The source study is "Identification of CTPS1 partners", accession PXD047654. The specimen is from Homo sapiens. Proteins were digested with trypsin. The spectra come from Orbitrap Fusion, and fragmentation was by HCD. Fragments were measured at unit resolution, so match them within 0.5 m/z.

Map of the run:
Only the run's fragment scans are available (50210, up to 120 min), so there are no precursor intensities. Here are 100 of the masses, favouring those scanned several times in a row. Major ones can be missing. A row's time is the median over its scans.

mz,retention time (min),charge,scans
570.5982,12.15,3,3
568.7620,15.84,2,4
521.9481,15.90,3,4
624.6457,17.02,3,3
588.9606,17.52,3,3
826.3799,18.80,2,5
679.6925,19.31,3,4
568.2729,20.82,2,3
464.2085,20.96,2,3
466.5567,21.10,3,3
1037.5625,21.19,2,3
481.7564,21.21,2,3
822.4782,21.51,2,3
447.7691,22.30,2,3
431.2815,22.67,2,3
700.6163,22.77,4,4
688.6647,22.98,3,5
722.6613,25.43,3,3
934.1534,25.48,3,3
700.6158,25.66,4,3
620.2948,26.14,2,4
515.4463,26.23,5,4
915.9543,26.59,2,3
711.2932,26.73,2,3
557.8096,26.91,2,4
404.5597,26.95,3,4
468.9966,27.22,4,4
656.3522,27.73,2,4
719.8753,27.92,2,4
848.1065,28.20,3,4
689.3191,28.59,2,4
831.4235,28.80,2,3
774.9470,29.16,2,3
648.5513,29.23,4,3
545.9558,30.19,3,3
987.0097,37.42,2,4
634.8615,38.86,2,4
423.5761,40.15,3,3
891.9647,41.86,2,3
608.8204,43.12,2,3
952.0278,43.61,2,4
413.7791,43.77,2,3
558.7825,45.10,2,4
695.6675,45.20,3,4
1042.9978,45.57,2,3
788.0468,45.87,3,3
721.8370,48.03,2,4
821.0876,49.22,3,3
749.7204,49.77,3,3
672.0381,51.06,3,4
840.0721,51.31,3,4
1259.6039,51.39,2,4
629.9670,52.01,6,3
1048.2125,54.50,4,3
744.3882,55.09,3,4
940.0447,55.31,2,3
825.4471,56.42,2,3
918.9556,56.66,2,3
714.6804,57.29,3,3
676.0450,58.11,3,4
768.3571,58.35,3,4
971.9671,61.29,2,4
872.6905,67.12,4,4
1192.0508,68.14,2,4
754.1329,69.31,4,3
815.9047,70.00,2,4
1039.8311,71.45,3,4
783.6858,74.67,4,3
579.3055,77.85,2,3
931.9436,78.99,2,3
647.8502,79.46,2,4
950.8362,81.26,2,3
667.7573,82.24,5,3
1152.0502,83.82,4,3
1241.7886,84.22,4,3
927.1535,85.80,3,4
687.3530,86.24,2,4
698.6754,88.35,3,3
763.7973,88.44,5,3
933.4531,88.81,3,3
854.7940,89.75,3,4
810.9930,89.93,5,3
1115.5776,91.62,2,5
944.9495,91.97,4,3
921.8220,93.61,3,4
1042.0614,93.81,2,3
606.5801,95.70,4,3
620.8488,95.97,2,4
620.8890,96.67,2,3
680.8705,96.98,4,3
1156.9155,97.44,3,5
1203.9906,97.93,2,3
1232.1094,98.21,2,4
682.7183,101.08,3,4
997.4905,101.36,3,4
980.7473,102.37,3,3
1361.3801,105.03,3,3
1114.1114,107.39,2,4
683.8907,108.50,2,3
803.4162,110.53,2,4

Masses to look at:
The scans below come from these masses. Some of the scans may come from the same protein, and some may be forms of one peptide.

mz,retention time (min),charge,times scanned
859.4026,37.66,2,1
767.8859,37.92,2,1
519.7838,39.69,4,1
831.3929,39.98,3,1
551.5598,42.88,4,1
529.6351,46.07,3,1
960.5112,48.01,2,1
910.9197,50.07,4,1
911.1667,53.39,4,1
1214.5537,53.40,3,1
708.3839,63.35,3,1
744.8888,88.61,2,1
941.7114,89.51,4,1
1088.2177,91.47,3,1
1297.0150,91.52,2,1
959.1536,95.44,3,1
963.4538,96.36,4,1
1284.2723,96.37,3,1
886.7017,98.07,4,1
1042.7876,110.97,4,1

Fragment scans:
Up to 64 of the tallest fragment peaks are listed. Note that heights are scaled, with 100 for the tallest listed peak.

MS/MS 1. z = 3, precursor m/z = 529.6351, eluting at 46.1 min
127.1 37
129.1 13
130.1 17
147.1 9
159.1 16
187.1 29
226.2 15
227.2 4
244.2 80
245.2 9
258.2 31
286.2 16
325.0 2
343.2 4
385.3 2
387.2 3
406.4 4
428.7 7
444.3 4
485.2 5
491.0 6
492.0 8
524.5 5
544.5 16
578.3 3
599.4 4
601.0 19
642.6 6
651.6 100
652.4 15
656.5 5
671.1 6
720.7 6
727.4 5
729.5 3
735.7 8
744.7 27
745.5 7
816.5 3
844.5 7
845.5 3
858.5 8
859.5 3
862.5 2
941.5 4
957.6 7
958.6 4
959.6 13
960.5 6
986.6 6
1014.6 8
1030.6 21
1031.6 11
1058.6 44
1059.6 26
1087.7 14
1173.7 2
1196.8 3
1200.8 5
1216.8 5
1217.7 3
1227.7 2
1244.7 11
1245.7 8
Marked peaks:
129.1 → y1-H2O
130.1 → y1-NH3
147.1 → y1
159.1 → Imm-W
226.2 → y2-H2O
244.2 → y2
258.2 → a2
286.2 → b2
343.2 → y3
385.3 → b7-H2O(2+)
387.2 → b3
444.3 → y4
544.5 → y10(2+)
601.0 → y11(2+)
651.6 → y12(2+)
735.7 → y13-H2O(2+)
744.7 → y13(2+)
986.6 → y9
1014.6 → b9
1087.7 → y10
1200.8 → y11
1227.7 → b11-NH3
1244.7 → b11
1245.7 → b11 13C
Top hit: VWTITSVRAETVPK
Confidence: 99%
Lower-ranked matches: none

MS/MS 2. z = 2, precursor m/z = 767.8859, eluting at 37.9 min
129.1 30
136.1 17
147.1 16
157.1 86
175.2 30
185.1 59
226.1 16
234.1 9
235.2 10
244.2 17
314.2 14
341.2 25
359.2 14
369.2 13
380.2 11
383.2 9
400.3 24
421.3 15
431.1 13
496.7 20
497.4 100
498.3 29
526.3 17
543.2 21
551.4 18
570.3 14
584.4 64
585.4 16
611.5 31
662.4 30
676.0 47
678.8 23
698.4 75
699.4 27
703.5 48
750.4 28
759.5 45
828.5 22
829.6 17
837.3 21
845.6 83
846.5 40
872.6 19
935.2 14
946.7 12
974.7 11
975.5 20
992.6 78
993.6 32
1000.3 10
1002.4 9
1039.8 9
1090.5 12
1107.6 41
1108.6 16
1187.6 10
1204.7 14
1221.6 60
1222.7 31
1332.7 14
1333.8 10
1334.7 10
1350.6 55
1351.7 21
Marked peaks:
129.1 → y1-H2O
147.1 → y1
157.1 → a2
185.1 → b2
314.2 → b3
383.2 → y3-NH3
400.3 → y3
497.4 → y4
498.3 → y4 13C
526.3 → b5-NH3
543.2 → b5
584.4 → y5
585.4 → y5 13C
611.5 → y10(2+)
676.0 → y11(2+)
698.4 → y6
699.4 → y6 13C
828.5 → y7-NH3
837.3 → b7
845.6 → y7
846.5 → y7 13C
975.5 → y8-NH3
992.6 → y8
993.6 → y8 13C
1107.6 → y9
1108.6 → y9 13C
1221.6 → y10
1222.7 → y10 13C
1332.7 → y11-H2O
1333.8 → y11-H2O 13C
1350.6 → y11
1351.7 → y11 13C
Top hit: ALENDFFNSPPRK
Confidence: 99%
Lower-ranked matches: none

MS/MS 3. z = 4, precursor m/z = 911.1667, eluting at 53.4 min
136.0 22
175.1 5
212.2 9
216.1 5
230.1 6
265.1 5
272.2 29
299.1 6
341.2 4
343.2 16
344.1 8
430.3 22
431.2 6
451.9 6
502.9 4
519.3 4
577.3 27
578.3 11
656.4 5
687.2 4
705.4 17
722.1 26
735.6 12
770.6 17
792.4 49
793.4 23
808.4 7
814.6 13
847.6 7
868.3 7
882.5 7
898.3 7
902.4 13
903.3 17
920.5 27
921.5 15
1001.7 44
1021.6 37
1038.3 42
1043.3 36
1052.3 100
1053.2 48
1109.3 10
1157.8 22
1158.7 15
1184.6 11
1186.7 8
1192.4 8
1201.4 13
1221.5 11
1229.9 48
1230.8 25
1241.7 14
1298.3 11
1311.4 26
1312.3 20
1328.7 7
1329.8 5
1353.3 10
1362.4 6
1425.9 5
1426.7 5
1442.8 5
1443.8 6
Marked peaks:
136.0 → Imm-Y
175.1 → y1
272.2 → y2
341.2 → b4
343.2 → y3
430.3 → y4
431.2 → y4 13C
577.3 → y5
578.3 → y5 13C
705.4 → y6
722.1 → y13(2+)
735.6 → b14(2+)
770.6 → y14(2+)
792.4 → y7
793.4 → y7 13C
920.5 → y8
1001.7 → b19(2+)
1021.6 → y9
1038.3 → y19(2+)
1052.3 → b20(2+)
1157.8 → b22(2+)
1184.6 → y10
1201.4 → b23(2+)
1229.9 → b24(2+)
1241.7 → y11
1311.4 → b25(2+)
1328.7 → y12
1329.8 → y12 13C
1425.9 → b27(2+)
Top hit: GPAN(deam)GFRGGYDGYRPSFSNTPNSGYTQSQFSAPR
Confidence: 55%
Lower-ranked matches: GPANGFRGGYDGYR(cit)PSFSNTPNSGYTQSQFSAPR, probability 25%; GPANGFRGGYDGYRPSFSN(deam)TPNSGYTQSQFSAPR, probability 5%

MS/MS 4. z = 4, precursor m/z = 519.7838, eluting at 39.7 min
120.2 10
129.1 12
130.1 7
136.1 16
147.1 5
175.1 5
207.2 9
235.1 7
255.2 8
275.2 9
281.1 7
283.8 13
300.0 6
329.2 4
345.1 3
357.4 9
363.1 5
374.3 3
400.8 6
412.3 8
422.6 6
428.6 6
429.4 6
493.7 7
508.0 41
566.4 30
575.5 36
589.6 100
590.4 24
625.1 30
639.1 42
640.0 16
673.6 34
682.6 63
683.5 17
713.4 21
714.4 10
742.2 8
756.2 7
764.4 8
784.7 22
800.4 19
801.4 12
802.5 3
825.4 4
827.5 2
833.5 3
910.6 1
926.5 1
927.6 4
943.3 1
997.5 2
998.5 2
Marked peaks:
120.2 → Imm-F
129.1 → a1 or y1-H2O
136.1 → Imm-Y
147.1 → y1
255.2 → y5(2+)
275.2 → y3
283.8 → y6(2+)
357.4 → y7(2+)
400.8 → y8(2+)
412.3 → y4
508.0 → b9(2+)
566.4 → y6
589.6 → b10(2+)
625.1 → b17(3+)
639.1 → b11(2+)
673.6 → b12-H2O(2+)
682.6 → b12(2+)
713.4 → y7
714.4 → y7 13C
756.2 → b13(2+)
784.7 → b14(2+)
800.4 → y8
801.4 → y8 13C
827.5 → b7-NH3
Top hit: RFVEVGRVAYVSFGPHAGK
Confidence: 99%
Lower-ranked matches: none

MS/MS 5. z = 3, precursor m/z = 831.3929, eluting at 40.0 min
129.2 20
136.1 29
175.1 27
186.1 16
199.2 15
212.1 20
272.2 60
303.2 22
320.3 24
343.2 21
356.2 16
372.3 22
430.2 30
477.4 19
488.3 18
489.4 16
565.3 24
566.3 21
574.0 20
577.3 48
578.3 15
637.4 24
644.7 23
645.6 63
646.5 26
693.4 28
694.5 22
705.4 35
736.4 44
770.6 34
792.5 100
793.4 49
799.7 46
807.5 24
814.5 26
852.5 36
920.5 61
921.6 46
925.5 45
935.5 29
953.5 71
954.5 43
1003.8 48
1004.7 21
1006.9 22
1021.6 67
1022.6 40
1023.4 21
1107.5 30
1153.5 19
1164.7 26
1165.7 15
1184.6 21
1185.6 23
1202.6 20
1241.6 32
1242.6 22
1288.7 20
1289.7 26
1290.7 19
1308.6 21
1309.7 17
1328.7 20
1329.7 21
Marked peaks:
136.1 → Imm-Y
175.1 → y1
272.2 → y2
303.2 → b2-NH3
320.3 → b2
343.2 → y3
430.2 → y4
477.4 → b8(2+)
577.3 → y5
578.3 → y5 13C
705.4 → y6
736.4 → b13(2+)
770.6 → y14(2+)
792.5 → y7
793.4 → y7 13C
852.5 → b7
920.5 → y8
935.5 → b8-H2O
953.5 → b8
954.5 → b8 13C
1021.6 → y9
1022.6 → y9 13C
1164.7 → b10
1165.7 → b10 13C
1184.6 → y10
1241.6 → y11
1242.6 → y11 13C
1308.6 → b12
1309.7 → b12 13C
1328.7 → y12
Top hit: YRPSFSNTPNSGYTQSQFSAPR
Confidence: 99%
Lower-ranked matches: none

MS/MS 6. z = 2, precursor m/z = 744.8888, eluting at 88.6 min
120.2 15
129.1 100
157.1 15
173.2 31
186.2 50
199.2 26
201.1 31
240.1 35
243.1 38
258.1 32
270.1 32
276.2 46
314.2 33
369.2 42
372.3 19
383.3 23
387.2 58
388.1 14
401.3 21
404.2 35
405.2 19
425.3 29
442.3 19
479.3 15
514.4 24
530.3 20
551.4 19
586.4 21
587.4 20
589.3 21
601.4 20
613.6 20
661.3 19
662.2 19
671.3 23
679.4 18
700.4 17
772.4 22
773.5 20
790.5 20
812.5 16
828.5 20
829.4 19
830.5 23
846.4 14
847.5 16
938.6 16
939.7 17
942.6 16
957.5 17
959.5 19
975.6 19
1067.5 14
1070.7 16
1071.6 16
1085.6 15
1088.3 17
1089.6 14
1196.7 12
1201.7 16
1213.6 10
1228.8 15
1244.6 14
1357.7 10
Marked peaks:
120.2 → Imm-F
157.1 → y1-H2O
186.2 → b2
270.1 → y2-H2O
314.2 → b3
383.3 → b4-H2O
401.3 → b4
530.3 → b5-H2O
661.3 → b6
790.5 → b7-H2O
828.5 → y6
1070.7 → b9
1088.3 → y8
1201.7 → b10
Top hit: KGKSFLM(ox)DFMLR
Confidence: 60%
Lower-ranked matches: KGKSFLMDFM(ox)LR, probability 35%

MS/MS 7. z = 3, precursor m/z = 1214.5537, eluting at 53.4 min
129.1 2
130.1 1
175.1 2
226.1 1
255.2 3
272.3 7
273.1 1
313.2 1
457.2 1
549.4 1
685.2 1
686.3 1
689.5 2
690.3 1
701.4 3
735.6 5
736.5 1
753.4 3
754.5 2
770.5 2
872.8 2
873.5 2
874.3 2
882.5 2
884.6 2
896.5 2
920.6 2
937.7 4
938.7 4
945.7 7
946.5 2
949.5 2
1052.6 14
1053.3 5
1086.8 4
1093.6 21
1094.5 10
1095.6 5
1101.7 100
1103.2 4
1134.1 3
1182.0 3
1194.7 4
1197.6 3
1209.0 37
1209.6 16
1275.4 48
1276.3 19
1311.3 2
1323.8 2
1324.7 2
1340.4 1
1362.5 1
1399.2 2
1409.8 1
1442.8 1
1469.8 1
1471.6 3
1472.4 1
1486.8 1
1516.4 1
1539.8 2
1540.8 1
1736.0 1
Marked peaks:
255.2 → y2-NH3
272.3 → y2
701.4 → b7
735.6 → b14(2+)
770.5 → y14(2+)
1093.6 → b11
1094.5 → b11 13C
1101.7 → y30(3+)
1209.0 → precursor-H2O(3+)
1275.4 → y23(2+)
1323.8 → y24-H2O(2+)
1471.6 → y27(2+)
1539.8 → y14
1540.8 → y14 13C
Top hit: GPAN(deam)GFRGGYDGYRPSFSNTPNSGYTQSQFSAPR
Confidence: 40%
Lower-ranked matches: none

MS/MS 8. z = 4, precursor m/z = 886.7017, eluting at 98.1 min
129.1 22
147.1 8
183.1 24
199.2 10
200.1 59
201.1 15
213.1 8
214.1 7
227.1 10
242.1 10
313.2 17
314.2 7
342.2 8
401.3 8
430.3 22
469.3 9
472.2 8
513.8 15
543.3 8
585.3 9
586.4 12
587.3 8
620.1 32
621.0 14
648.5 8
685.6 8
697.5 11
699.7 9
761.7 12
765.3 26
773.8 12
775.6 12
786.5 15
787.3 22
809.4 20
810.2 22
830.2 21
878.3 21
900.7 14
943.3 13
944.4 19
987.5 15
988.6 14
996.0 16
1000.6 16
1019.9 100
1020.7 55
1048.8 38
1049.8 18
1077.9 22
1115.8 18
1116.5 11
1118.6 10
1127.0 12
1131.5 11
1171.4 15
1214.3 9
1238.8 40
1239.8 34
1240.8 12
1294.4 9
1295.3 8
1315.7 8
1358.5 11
Marked peaks:
129.1 → y1-H2O
147.1 → y1
183.1 → b2-NH3
200.1 → b2
313.2 → b3
430.3 → y4
469.3 → b5-H2O
543.3 → y5
620.1 → y11(2+)
786.5 → y14(2+) or y21(3+)
830.2 → y15(2+)
943.3 → b17(2+) or y17(2+)
987.5 → y26(3+)
1000.6 → y18(2+)
1019.9 → y27(3+)
1048.8 → y28(3+) or y19-H2O(2+)
1077.9 → y29(3+)
1238.8 → y11
1239.8 → y11 13C
1294.4 → y23(2+)
1315.7 → b24(2+)
1358.5 → y24(2+)
Top hit: AQLSSPEDQDDQDDIKVSSFVPDLKELLPSVK at M+1
Confidence: 99%
Lower-ranked matches: none

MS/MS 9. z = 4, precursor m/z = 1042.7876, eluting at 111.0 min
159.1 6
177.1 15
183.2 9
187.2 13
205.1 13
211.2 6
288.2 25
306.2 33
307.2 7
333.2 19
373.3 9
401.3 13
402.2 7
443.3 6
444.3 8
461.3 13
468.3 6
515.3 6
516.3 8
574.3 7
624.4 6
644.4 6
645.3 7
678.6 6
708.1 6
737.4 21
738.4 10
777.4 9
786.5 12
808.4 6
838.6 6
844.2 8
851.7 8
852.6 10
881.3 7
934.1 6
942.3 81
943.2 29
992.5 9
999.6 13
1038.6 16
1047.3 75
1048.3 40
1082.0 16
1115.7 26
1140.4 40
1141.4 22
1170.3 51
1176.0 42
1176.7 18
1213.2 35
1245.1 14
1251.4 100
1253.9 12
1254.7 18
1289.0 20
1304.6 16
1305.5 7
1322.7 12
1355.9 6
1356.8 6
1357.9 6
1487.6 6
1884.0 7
Marked peaks:
159.1 → Imm-W
177.1 → a2
187.2 → b2-H2O
205.1 → b2
288.2 → b3-H2O
306.2 → b3
333.2 → y2
401.3 → b4-H2O
443.3 → y3-H2O
444.3 → y3-NH3
461.3 → y3
515.3 → b5-H2O
516.3 → b5-NH3
574.3 → y4
644.4 → b6-H2O
645.3 → b6-NH3
678.6 → y10(2+)
737.4 → y5
738.4 → y5 13C
786.5 → y12(2+)
808.4 → b7-NH3
844.2 → y13(2+)
852.6 → y6
942.3 → y15(2+)
999.6 → y7
1047.3 → y17(2+)
1082.0 → y29(3+)
1115.7 → y30(3+)
1140.4 → y19(2+)
1176.0 → y20(2+)
1253.9 → y22(2+)
1304.6 → y23(2+)
1355.9 → y10
1356.8 → y10 13C
1487.6 → y27(2+)
Top hit: GFTINEYTIRPLGVTGVAGEPLPVDSEKDIFDYIQWK
Confidence: 99%
Lower-ranked matches: none

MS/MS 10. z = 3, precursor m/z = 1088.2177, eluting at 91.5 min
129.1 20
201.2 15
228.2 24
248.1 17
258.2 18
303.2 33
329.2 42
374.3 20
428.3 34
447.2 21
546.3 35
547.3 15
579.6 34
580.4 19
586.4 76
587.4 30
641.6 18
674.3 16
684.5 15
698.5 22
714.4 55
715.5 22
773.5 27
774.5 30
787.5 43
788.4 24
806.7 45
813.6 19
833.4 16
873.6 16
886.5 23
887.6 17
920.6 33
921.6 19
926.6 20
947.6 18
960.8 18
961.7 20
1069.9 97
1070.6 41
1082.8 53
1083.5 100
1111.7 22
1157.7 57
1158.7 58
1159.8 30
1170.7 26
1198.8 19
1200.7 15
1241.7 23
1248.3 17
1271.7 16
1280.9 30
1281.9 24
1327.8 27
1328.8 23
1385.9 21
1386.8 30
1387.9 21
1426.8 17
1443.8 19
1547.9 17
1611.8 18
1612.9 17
Marked peaks:
129.1 → y1-H2O
258.2 → y2-NH3
374.3 → y3
774.5 → y7
873.6 → y8
947.6 → b9-NH3
960.8 → y9
1158.7 → y11
1159.8 → y11 13C
1271.7 → y12-H2O or b26-H2O(2+)
1280.9 → b26(2+)
1386.8 → y13
1387.9 → y13 13C
1426.8 → y14-NH3
1443.8 → y14
Top hit: NYTQEASLGALQNLTAGSGPMPTSVAQ(deam)TVVQK
Confidence: 45%
Lower-ranked matches: none

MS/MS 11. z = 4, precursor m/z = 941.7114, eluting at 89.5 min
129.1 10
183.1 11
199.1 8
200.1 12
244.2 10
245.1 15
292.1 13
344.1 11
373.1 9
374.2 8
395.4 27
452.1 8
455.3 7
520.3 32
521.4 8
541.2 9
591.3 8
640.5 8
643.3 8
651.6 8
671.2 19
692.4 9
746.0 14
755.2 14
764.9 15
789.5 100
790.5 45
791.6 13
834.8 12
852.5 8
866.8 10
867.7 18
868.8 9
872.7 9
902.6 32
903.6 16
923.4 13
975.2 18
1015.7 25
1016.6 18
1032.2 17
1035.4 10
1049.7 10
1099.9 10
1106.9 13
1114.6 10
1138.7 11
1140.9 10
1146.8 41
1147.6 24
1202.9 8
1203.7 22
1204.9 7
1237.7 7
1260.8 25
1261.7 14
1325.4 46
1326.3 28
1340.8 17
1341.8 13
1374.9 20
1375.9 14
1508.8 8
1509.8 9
Marked peaks:
129.1 → y1-H2O
244.2 → b2
373.1 → b3
395.4 → b7(2+) or y7(2+)
452.1 → y8(2+)
520.3 → y4
521.4 → y4 13C
591.3 → y5
692.4 → y6
746.0 → b13(2+)
789.5 → y7
790.5 → y7 13C
902.6 → y8
903.6 → y8 13C
975.2 → b17(2+)
1015.7 → y9
1114.6 → y10 or b30(3+)
1146.8 → b20(2+)
1203.7 → b21(2+)
1325.4 → b23(2+)
1340.8 → y12-H2O
Top hit: KDEELSSALEKMENQSEN(deam)NDIDEVIIPTAPLYK
Confidence: 35%
Lower-ranked matches: KDEELSSALEKMENQSENN(deam)DIDEVIIPTAPLYK, probability 20%; KDEELSSALEKMENQSENNDIDEVIIPTAPLYK at M+1, probability 20%; KDEELSSALEKMEN(deam)QSENNDIDEVIIPTAPLYK, probability 10%

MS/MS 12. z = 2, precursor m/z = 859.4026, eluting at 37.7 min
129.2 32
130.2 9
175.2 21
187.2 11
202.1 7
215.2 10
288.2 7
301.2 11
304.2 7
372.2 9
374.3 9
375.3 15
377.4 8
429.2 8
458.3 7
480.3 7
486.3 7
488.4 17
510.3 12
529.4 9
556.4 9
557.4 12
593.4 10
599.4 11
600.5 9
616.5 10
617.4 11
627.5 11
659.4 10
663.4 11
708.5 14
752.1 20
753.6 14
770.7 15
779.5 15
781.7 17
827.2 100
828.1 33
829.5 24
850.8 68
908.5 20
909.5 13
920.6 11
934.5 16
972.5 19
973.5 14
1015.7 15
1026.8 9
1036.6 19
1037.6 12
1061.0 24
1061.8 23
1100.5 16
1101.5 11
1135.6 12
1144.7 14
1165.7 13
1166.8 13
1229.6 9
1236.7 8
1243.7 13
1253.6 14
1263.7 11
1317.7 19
Marked peaks:
175.2 → y1
187.2 → a2
215.2 → b2
488.4 → b5
510.3 → y4
599.4 → b6-H2O
617.4 → b6
708.5 → y12(2+)
752.1 → y13(2+)
850.8 → precursor-NH3(2+)
972.5 → y8
973.5 → y8 13C
1100.5 → y9
1101.5 → y9 13C
1229.6 → y10
Top hit: LTSDAEKESVM(ox)MFGR at M+1
Confidence: 85%
Lower-ranked matches: LTSDAEKESVMM(ox)FGR at M+1, probability 15%

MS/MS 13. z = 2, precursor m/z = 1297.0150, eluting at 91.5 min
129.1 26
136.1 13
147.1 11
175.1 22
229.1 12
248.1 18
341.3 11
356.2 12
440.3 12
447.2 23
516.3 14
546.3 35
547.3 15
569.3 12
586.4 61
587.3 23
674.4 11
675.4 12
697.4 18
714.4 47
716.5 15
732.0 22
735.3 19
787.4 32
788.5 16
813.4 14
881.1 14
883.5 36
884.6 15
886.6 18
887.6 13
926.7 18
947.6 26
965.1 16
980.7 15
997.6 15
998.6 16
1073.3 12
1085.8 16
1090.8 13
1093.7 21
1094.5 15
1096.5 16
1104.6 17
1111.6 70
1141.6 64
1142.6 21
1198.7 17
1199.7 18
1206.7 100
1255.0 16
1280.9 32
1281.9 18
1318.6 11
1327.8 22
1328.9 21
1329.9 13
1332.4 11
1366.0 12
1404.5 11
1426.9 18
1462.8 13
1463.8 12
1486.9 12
Marked peaks: no ion series assigned
Top hit: no reliable match

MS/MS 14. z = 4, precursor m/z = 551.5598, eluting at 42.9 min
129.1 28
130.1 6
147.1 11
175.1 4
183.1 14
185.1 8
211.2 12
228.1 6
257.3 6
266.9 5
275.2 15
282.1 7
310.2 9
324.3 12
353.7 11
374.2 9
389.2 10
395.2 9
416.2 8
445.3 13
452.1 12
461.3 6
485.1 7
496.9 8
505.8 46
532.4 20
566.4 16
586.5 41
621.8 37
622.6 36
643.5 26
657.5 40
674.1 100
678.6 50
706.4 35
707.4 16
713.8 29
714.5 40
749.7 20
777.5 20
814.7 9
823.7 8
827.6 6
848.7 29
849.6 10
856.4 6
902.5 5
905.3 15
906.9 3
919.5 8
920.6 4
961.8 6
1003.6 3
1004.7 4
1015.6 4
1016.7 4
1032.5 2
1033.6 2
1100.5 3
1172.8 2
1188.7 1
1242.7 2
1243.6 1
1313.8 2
Marked peaks:
129.1 → y1-H2O
147.1 → y1
185.1 → b2
266.9 → y5(2+)
275.2 → y2
282.1 → b3
310.2 → y6(2+)
353.7 → y7(2+)
374.2 → y3
389.2 → y8(2+)
395.2 → b4
445.3 → y4
452.1 → b8(2+)
532.4 → y5
674.1 → y20(3+)
678.6 → b13(2+)
706.4 → y7
707.4 → y7 13C
713.8 → b14(2+)
749.7 → b15(2+)
777.5 → y8
827.6 → b17-H2O(2+)
848.7 → y17(2+)
905.3 → y18(2+)
919.5 → y10
920.6 → y10 13C
961.8 → y19(2+)
1015.6 → b9
1016.7 → y11-H2O
1188.7 → y13
Top hit: (ac)-AAPLLHTRLPGDAAASSSAVKK
Confidence: 99%
Lower-ranked matches: none

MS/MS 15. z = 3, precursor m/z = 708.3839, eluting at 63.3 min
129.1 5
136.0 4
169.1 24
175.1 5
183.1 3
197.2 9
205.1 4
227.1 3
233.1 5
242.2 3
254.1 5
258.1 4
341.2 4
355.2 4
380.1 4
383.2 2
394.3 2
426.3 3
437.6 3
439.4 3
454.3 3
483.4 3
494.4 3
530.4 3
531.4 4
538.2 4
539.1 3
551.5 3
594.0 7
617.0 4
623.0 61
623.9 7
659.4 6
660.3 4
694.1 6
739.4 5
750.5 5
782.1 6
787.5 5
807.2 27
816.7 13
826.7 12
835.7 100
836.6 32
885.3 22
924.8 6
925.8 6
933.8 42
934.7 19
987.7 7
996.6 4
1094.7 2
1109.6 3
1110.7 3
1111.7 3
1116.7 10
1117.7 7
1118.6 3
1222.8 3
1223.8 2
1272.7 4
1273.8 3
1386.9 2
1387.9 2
Marked peaks:
175.1 → y1
258.1 → b3
355.2 → b4
394.3 → y6(2+)
454.3 → b5
530.4 → y4
623.0 → y17(3+)
659.4 → y5
694.1 → y12(2+)
787.5 → y6
807.2 → y14(2+)
826.7 → y15-H2O(2+)
835.7 → y15(2+)
885.3 → y16(2+)
933.8 → y17(2+)
987.7 → y8
1116.7 → y9
1117.7 → y9 13C
1272.7 → y11
1273.8 → y11 13C
1386.9 → y12
1387.9 → y12 13C
Top hit: SGLPVGPENGVELSKEELIR
Confidence: 99%
Lower-ranked matches: none

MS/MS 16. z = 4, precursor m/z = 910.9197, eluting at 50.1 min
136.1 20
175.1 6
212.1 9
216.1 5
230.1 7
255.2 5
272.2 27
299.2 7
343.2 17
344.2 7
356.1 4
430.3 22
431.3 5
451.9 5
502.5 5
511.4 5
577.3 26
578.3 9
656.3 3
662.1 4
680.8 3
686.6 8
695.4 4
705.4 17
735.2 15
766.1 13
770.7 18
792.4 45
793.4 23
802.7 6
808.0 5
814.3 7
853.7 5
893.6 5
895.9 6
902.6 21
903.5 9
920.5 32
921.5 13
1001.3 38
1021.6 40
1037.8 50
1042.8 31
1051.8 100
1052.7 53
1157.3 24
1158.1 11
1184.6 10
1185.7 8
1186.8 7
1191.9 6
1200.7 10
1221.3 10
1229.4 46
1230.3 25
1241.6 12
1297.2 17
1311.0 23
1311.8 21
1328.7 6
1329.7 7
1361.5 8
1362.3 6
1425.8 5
Compared with scan 5, this peptide measures about 1148.49 Da heavier. The peaks in common include scan 5's y5, y6, y7, y8, y9, y10, y11 and y12. Moved by the same mass, divided by the ion's charge: that scan's b8(2+) to 1051.8 (b20(2+) here), b13(2+) to 1311.0 (b25(2+) here).
Marked peaks:
136.1 → Imm-Y
175.1 → y1
255.2 → y2-NH3
272.2 → y2
343.2 → y3
430.3 → y4
431.3 → y4 13C
511.4 → y9(2+)
577.3 → y5
578.3 → y5 13C
705.4 → y6
735.2 → b14(2+)
792.4 → y7
793.4 → y7 13C
814.3 → b9
920.5 → y8
1001.3 → b19(2+)
1021.6 → y9
1042.8 → b20-H2O(2+)
1051.8 → b20(2+)
1157.3 → b22(2+)
1184.6 → y10
1185.7 → y10 13C
1200.7 → b23(2+)
1229.4 → b24(2+)
1241.6 → y11
1311.0 → b25(2+)
1328.7 → y12
1361.5 → b26(2+)
Top hit: GPANGFRGGYDGYRPSFSNTPNSGYTQSQFSAPR
Confidence: 99%
Lower-ranked matches: none

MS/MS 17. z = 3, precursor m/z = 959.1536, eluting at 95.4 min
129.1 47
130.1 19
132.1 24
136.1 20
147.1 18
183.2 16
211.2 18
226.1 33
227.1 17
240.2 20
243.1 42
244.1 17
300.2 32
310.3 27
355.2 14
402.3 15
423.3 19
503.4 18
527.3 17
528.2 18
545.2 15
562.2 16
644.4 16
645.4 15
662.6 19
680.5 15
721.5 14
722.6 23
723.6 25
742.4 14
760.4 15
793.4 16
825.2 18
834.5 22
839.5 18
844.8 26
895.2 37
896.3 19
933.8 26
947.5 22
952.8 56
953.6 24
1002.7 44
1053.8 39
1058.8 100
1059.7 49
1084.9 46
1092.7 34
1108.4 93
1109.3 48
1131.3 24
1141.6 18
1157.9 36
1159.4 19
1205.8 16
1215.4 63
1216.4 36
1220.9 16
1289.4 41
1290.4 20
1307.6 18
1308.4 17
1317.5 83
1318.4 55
Marked peaks:
129.1 → y1-H2O
147.1 → y1
226.1 → b2-NH3
243.1 → b2
300.2 → b3
402.3 → y4
503.4 → y5
545.2 → b5-NH3
562.2 → b5
644.4 → b6-NH3
742.4 → b7-H2O
760.4 → b7
793.4 → b15-H2O(2+)
844.8 → y16(2+) or y8
895.2 → y17(2+)
952.8 → y18(2+)
1058.8 → y20(2+)
1108.4 → y21(2+)
1157.9 → y22(2+)
1215.4 → y23(2+)
1317.5 → y25(2+)
Top hit: NQGFDVVLVDTAGRMQDNAPLMTALAK
Confidence: 90%
Lower-ranked matches: none

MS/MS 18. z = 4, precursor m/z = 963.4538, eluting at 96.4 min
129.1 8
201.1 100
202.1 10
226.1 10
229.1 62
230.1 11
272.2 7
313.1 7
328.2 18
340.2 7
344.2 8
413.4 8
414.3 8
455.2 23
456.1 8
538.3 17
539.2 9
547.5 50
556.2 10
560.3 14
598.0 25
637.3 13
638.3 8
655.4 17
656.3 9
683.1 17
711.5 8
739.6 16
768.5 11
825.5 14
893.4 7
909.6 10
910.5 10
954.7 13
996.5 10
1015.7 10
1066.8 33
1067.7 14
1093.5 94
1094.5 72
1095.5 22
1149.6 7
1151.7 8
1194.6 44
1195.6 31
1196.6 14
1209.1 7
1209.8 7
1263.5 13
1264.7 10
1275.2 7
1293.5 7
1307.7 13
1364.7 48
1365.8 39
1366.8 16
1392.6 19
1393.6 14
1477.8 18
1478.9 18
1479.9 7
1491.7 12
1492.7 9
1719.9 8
Marked peaks:
201.1 → a2
229.1 → b2
328.2 → b3
455.2 → y7(2+)
547.5 → y9(2+)
560.3 → y4
598.0 → y10(2+)
683.1 → y12(2+)
711.5 → y19(3+)
739.6 → y13(2+)
996.5 → y8
1066.8 → y19(2+)
1093.5 → y9
1094.5 → y9 13C
1194.6 → y10
1195.6 → y10 13C
1209.1 → y22(2+)
1263.5 → b23-H2O(2+)
1307.7 → y11
1364.7 → y12
1365.8 → y12 13C
1477.8 → y13
1478.9 → y13 13C
1491.7 → b13
1492.7 → b13 13C
1719.9 → b15
Top hit: DIVEDEDDDFLKGEVPQNDTVIGITPSSFDTHFR
Confidence: 90%
Lower-ranked matches: none

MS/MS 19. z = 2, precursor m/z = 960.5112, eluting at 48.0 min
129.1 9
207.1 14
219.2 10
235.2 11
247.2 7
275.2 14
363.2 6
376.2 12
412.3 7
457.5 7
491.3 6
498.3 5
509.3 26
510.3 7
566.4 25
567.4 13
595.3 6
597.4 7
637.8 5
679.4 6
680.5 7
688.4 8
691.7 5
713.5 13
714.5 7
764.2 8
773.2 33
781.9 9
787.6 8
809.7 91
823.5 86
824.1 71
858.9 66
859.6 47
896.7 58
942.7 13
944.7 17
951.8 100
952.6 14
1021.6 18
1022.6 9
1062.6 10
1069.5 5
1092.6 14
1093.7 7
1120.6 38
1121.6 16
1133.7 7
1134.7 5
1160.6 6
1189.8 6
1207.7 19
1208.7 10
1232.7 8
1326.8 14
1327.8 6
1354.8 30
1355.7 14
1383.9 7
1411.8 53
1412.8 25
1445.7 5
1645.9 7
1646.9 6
Compared with scan 4, the neutral mass is about 156.10 Da lighter. Recurring here: that scan's y3, y4, y6 and y7.
Marked peaks:
129.1 → y1-H2O
219.2 → a2
247.2 → b2
275.2 → y3
376.2 → b3
412.3 → y4
491.3 → y5-H2O
509.3 → y5
510.3 → y5 13C
566.4 → y6
688.4 → b6
713.5 → y7
714.5 → y7 13C
764.2 → y15-H2O(2+)
773.2 → y15(2+)
787.6 → b7
823.5 → b15(2+)
858.9 → b16(2+)
951.8 → precursor-H2O(2+)
1021.6 → b9
1022.6 → b9 13C
1062.6 → y10
1120.6 → b10
1121.6 → b10 13C
1133.7 → y11
1134.7 → y11 13C
1189.8 → b11-H2O
1207.7 → b11
1208.7 → b11 13C
1232.7 → y12
1326.8 → a12
1354.8 → b12
1355.7 → b12 13C
1383.9 → a13
1411.8 → b13
1412.8 → b13 13C
1445.7 → y14
1645.9 → b15
1646.9 → b15 13C
Top hit: FVEVGRVAYVSFGPHAGK
Confidence: 99%
Lower-ranked matches: none

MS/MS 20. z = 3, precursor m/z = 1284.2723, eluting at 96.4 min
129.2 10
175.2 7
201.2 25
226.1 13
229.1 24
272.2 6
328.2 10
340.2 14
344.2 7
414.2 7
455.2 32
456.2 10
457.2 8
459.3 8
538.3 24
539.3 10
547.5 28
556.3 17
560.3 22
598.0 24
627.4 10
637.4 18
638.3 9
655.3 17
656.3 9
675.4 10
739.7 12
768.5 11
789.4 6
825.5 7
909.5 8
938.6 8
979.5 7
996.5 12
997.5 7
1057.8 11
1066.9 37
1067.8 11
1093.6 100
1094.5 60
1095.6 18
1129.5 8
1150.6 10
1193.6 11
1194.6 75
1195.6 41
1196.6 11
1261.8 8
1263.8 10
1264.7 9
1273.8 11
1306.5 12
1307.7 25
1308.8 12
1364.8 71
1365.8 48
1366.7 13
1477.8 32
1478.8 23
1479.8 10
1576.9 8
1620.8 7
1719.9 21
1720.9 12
Same neutral mass as scan 18, in a different charge state and at about the same time. Shared peaks include that scan's y9(2+), y10, y10(2+), y11, y12, y13, y13(2+) and y19(2+).
Marked peaks:
175.2 → y1
201.2 → a2
229.1 → b2
328.2 → b3
455.2 → y7(2+)
459.3 → y3
547.5 → y9(2+)
560.3 → y4
598.0 → y10(2+)
675.4 → y5
739.7 → y13(2+)
909.5 → y7
979.5 → y8-NH3
996.5 → y8
997.5 → y8 13C
1057.8 → y19-H2O(2+)
1066.9 → y19(2+)
1093.6 → y9
1094.5 → y9 13C
1193.6 → b10
1194.6 → y10
1195.6 → y10 13C
1263.8 → b23-H2O(2+)
1307.7 → y11
1308.8 → y11 13C
1364.8 → y12
1365.8 → y12 13C
1477.8 → y13
1478.8 → y13 13C
1576.9 → y14
1620.8 → b14
1719.9 → b15
1720.9 → b15 13C
Top hit: DIVEDEDDDFLKGEVPQNDTVIGITPSSFDTHFR
Confidence: 99%
Lower-ranked matches: none

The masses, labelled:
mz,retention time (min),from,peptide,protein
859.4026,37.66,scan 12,LTSDAEKESVM(ox)MFGR at M+1 (site uncertain),SRBD1
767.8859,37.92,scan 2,ALENDFFNSPPRK,RRN3 (or a close relative)
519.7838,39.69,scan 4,RFVEVGRVAYVSFGPHAGK,RPL14
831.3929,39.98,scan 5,YRPSFSNTPNSGYTQSQFSAPR,CAPRIN1
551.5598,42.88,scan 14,(ac)-AAPLLHTRLPGDAAASSSAVKK,RRN3
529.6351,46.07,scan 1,VWTITSVRAETVPK,NOLC1
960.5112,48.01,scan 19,FVEVGRVAYVSFGPHAGK,RPL14
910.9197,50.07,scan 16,GPANGFRGGYDGYRPSFSNTPNSGYTQSQFSAPR,CAPRIN1
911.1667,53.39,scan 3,GPAN(deam)GFRGGYDGYRPSFSNTPNSGYTQSQFSAPR (site uncertain),CAPRIN1
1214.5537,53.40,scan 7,GPAN(deam)GFRGGYDGYRPSFSNTPNSGYTQSQFSAPR (only a guess),"CAPRIN1, if the peptide is right"
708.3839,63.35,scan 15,SGLPVGPENGVELSKEELIR,SRPRA
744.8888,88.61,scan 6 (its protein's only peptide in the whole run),KGKSFLM(ox)DFMLR (site uncertain),ATL1 (rests on one peptide)
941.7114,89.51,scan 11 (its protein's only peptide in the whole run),KDEELSSALEKMENQSEN(deam)NDIDEVIIPTAPLYK (modification uncertain),TSG101 (rests on one peptide)
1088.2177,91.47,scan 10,NYTQEASLGALQNLTAGSGPMPTSVAQ(deam)TVVQK (only a guess),"PKP2, if the peptide is right"
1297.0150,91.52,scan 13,unassigned,-
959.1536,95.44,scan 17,NQGFDVVLVDTAGRMQDNAPLMTALAK,SRPRA
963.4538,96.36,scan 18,DIVEDEDDDFLKGEVPQNDTVIGITPSSFDTHFR,RRN3
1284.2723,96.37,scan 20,DIVEDEDDDFLKGEVPQNDTVIGITPSSFDTHFR,RRN3
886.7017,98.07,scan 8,AQLSSPEDQDDQDDIKVSSFVPDLKELLPSVK at M+1,SMG6
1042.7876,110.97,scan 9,GFTINEYTIRPLGVTGVAGEPLPVDSEKDIFDYIQWK,POLB

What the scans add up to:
- Scans 2, 14, 18 and 20: 3 peptides of RNA polymerase I-specific transcription initiation factor RRN3 (RRN3, Q9NYV6). These scans cover residues 2-23, 36-48 and 599-632 of its 651 residues. 1 of the peptides could also come from a close relative.
- Scans 3, 5 and 16: 2 peptides of Caprin-1 (CAPRIN1, Q14444). These scans cover residues 627-660 of its 709 residues. Scan 7 may belong here too.
- Scans 4 and 19: 2 peptides of Large ribosomal subunit protein eL14 (RPL14, P50914). These scans cover residues 5-23 of its 215 residues.
- Scans 15 and 17: 2 peptides of Signal recognition particle receptor subunit alpha (SRPRA, P08240). These scans cover residues 192-211 and 511-537 of its 638 residues.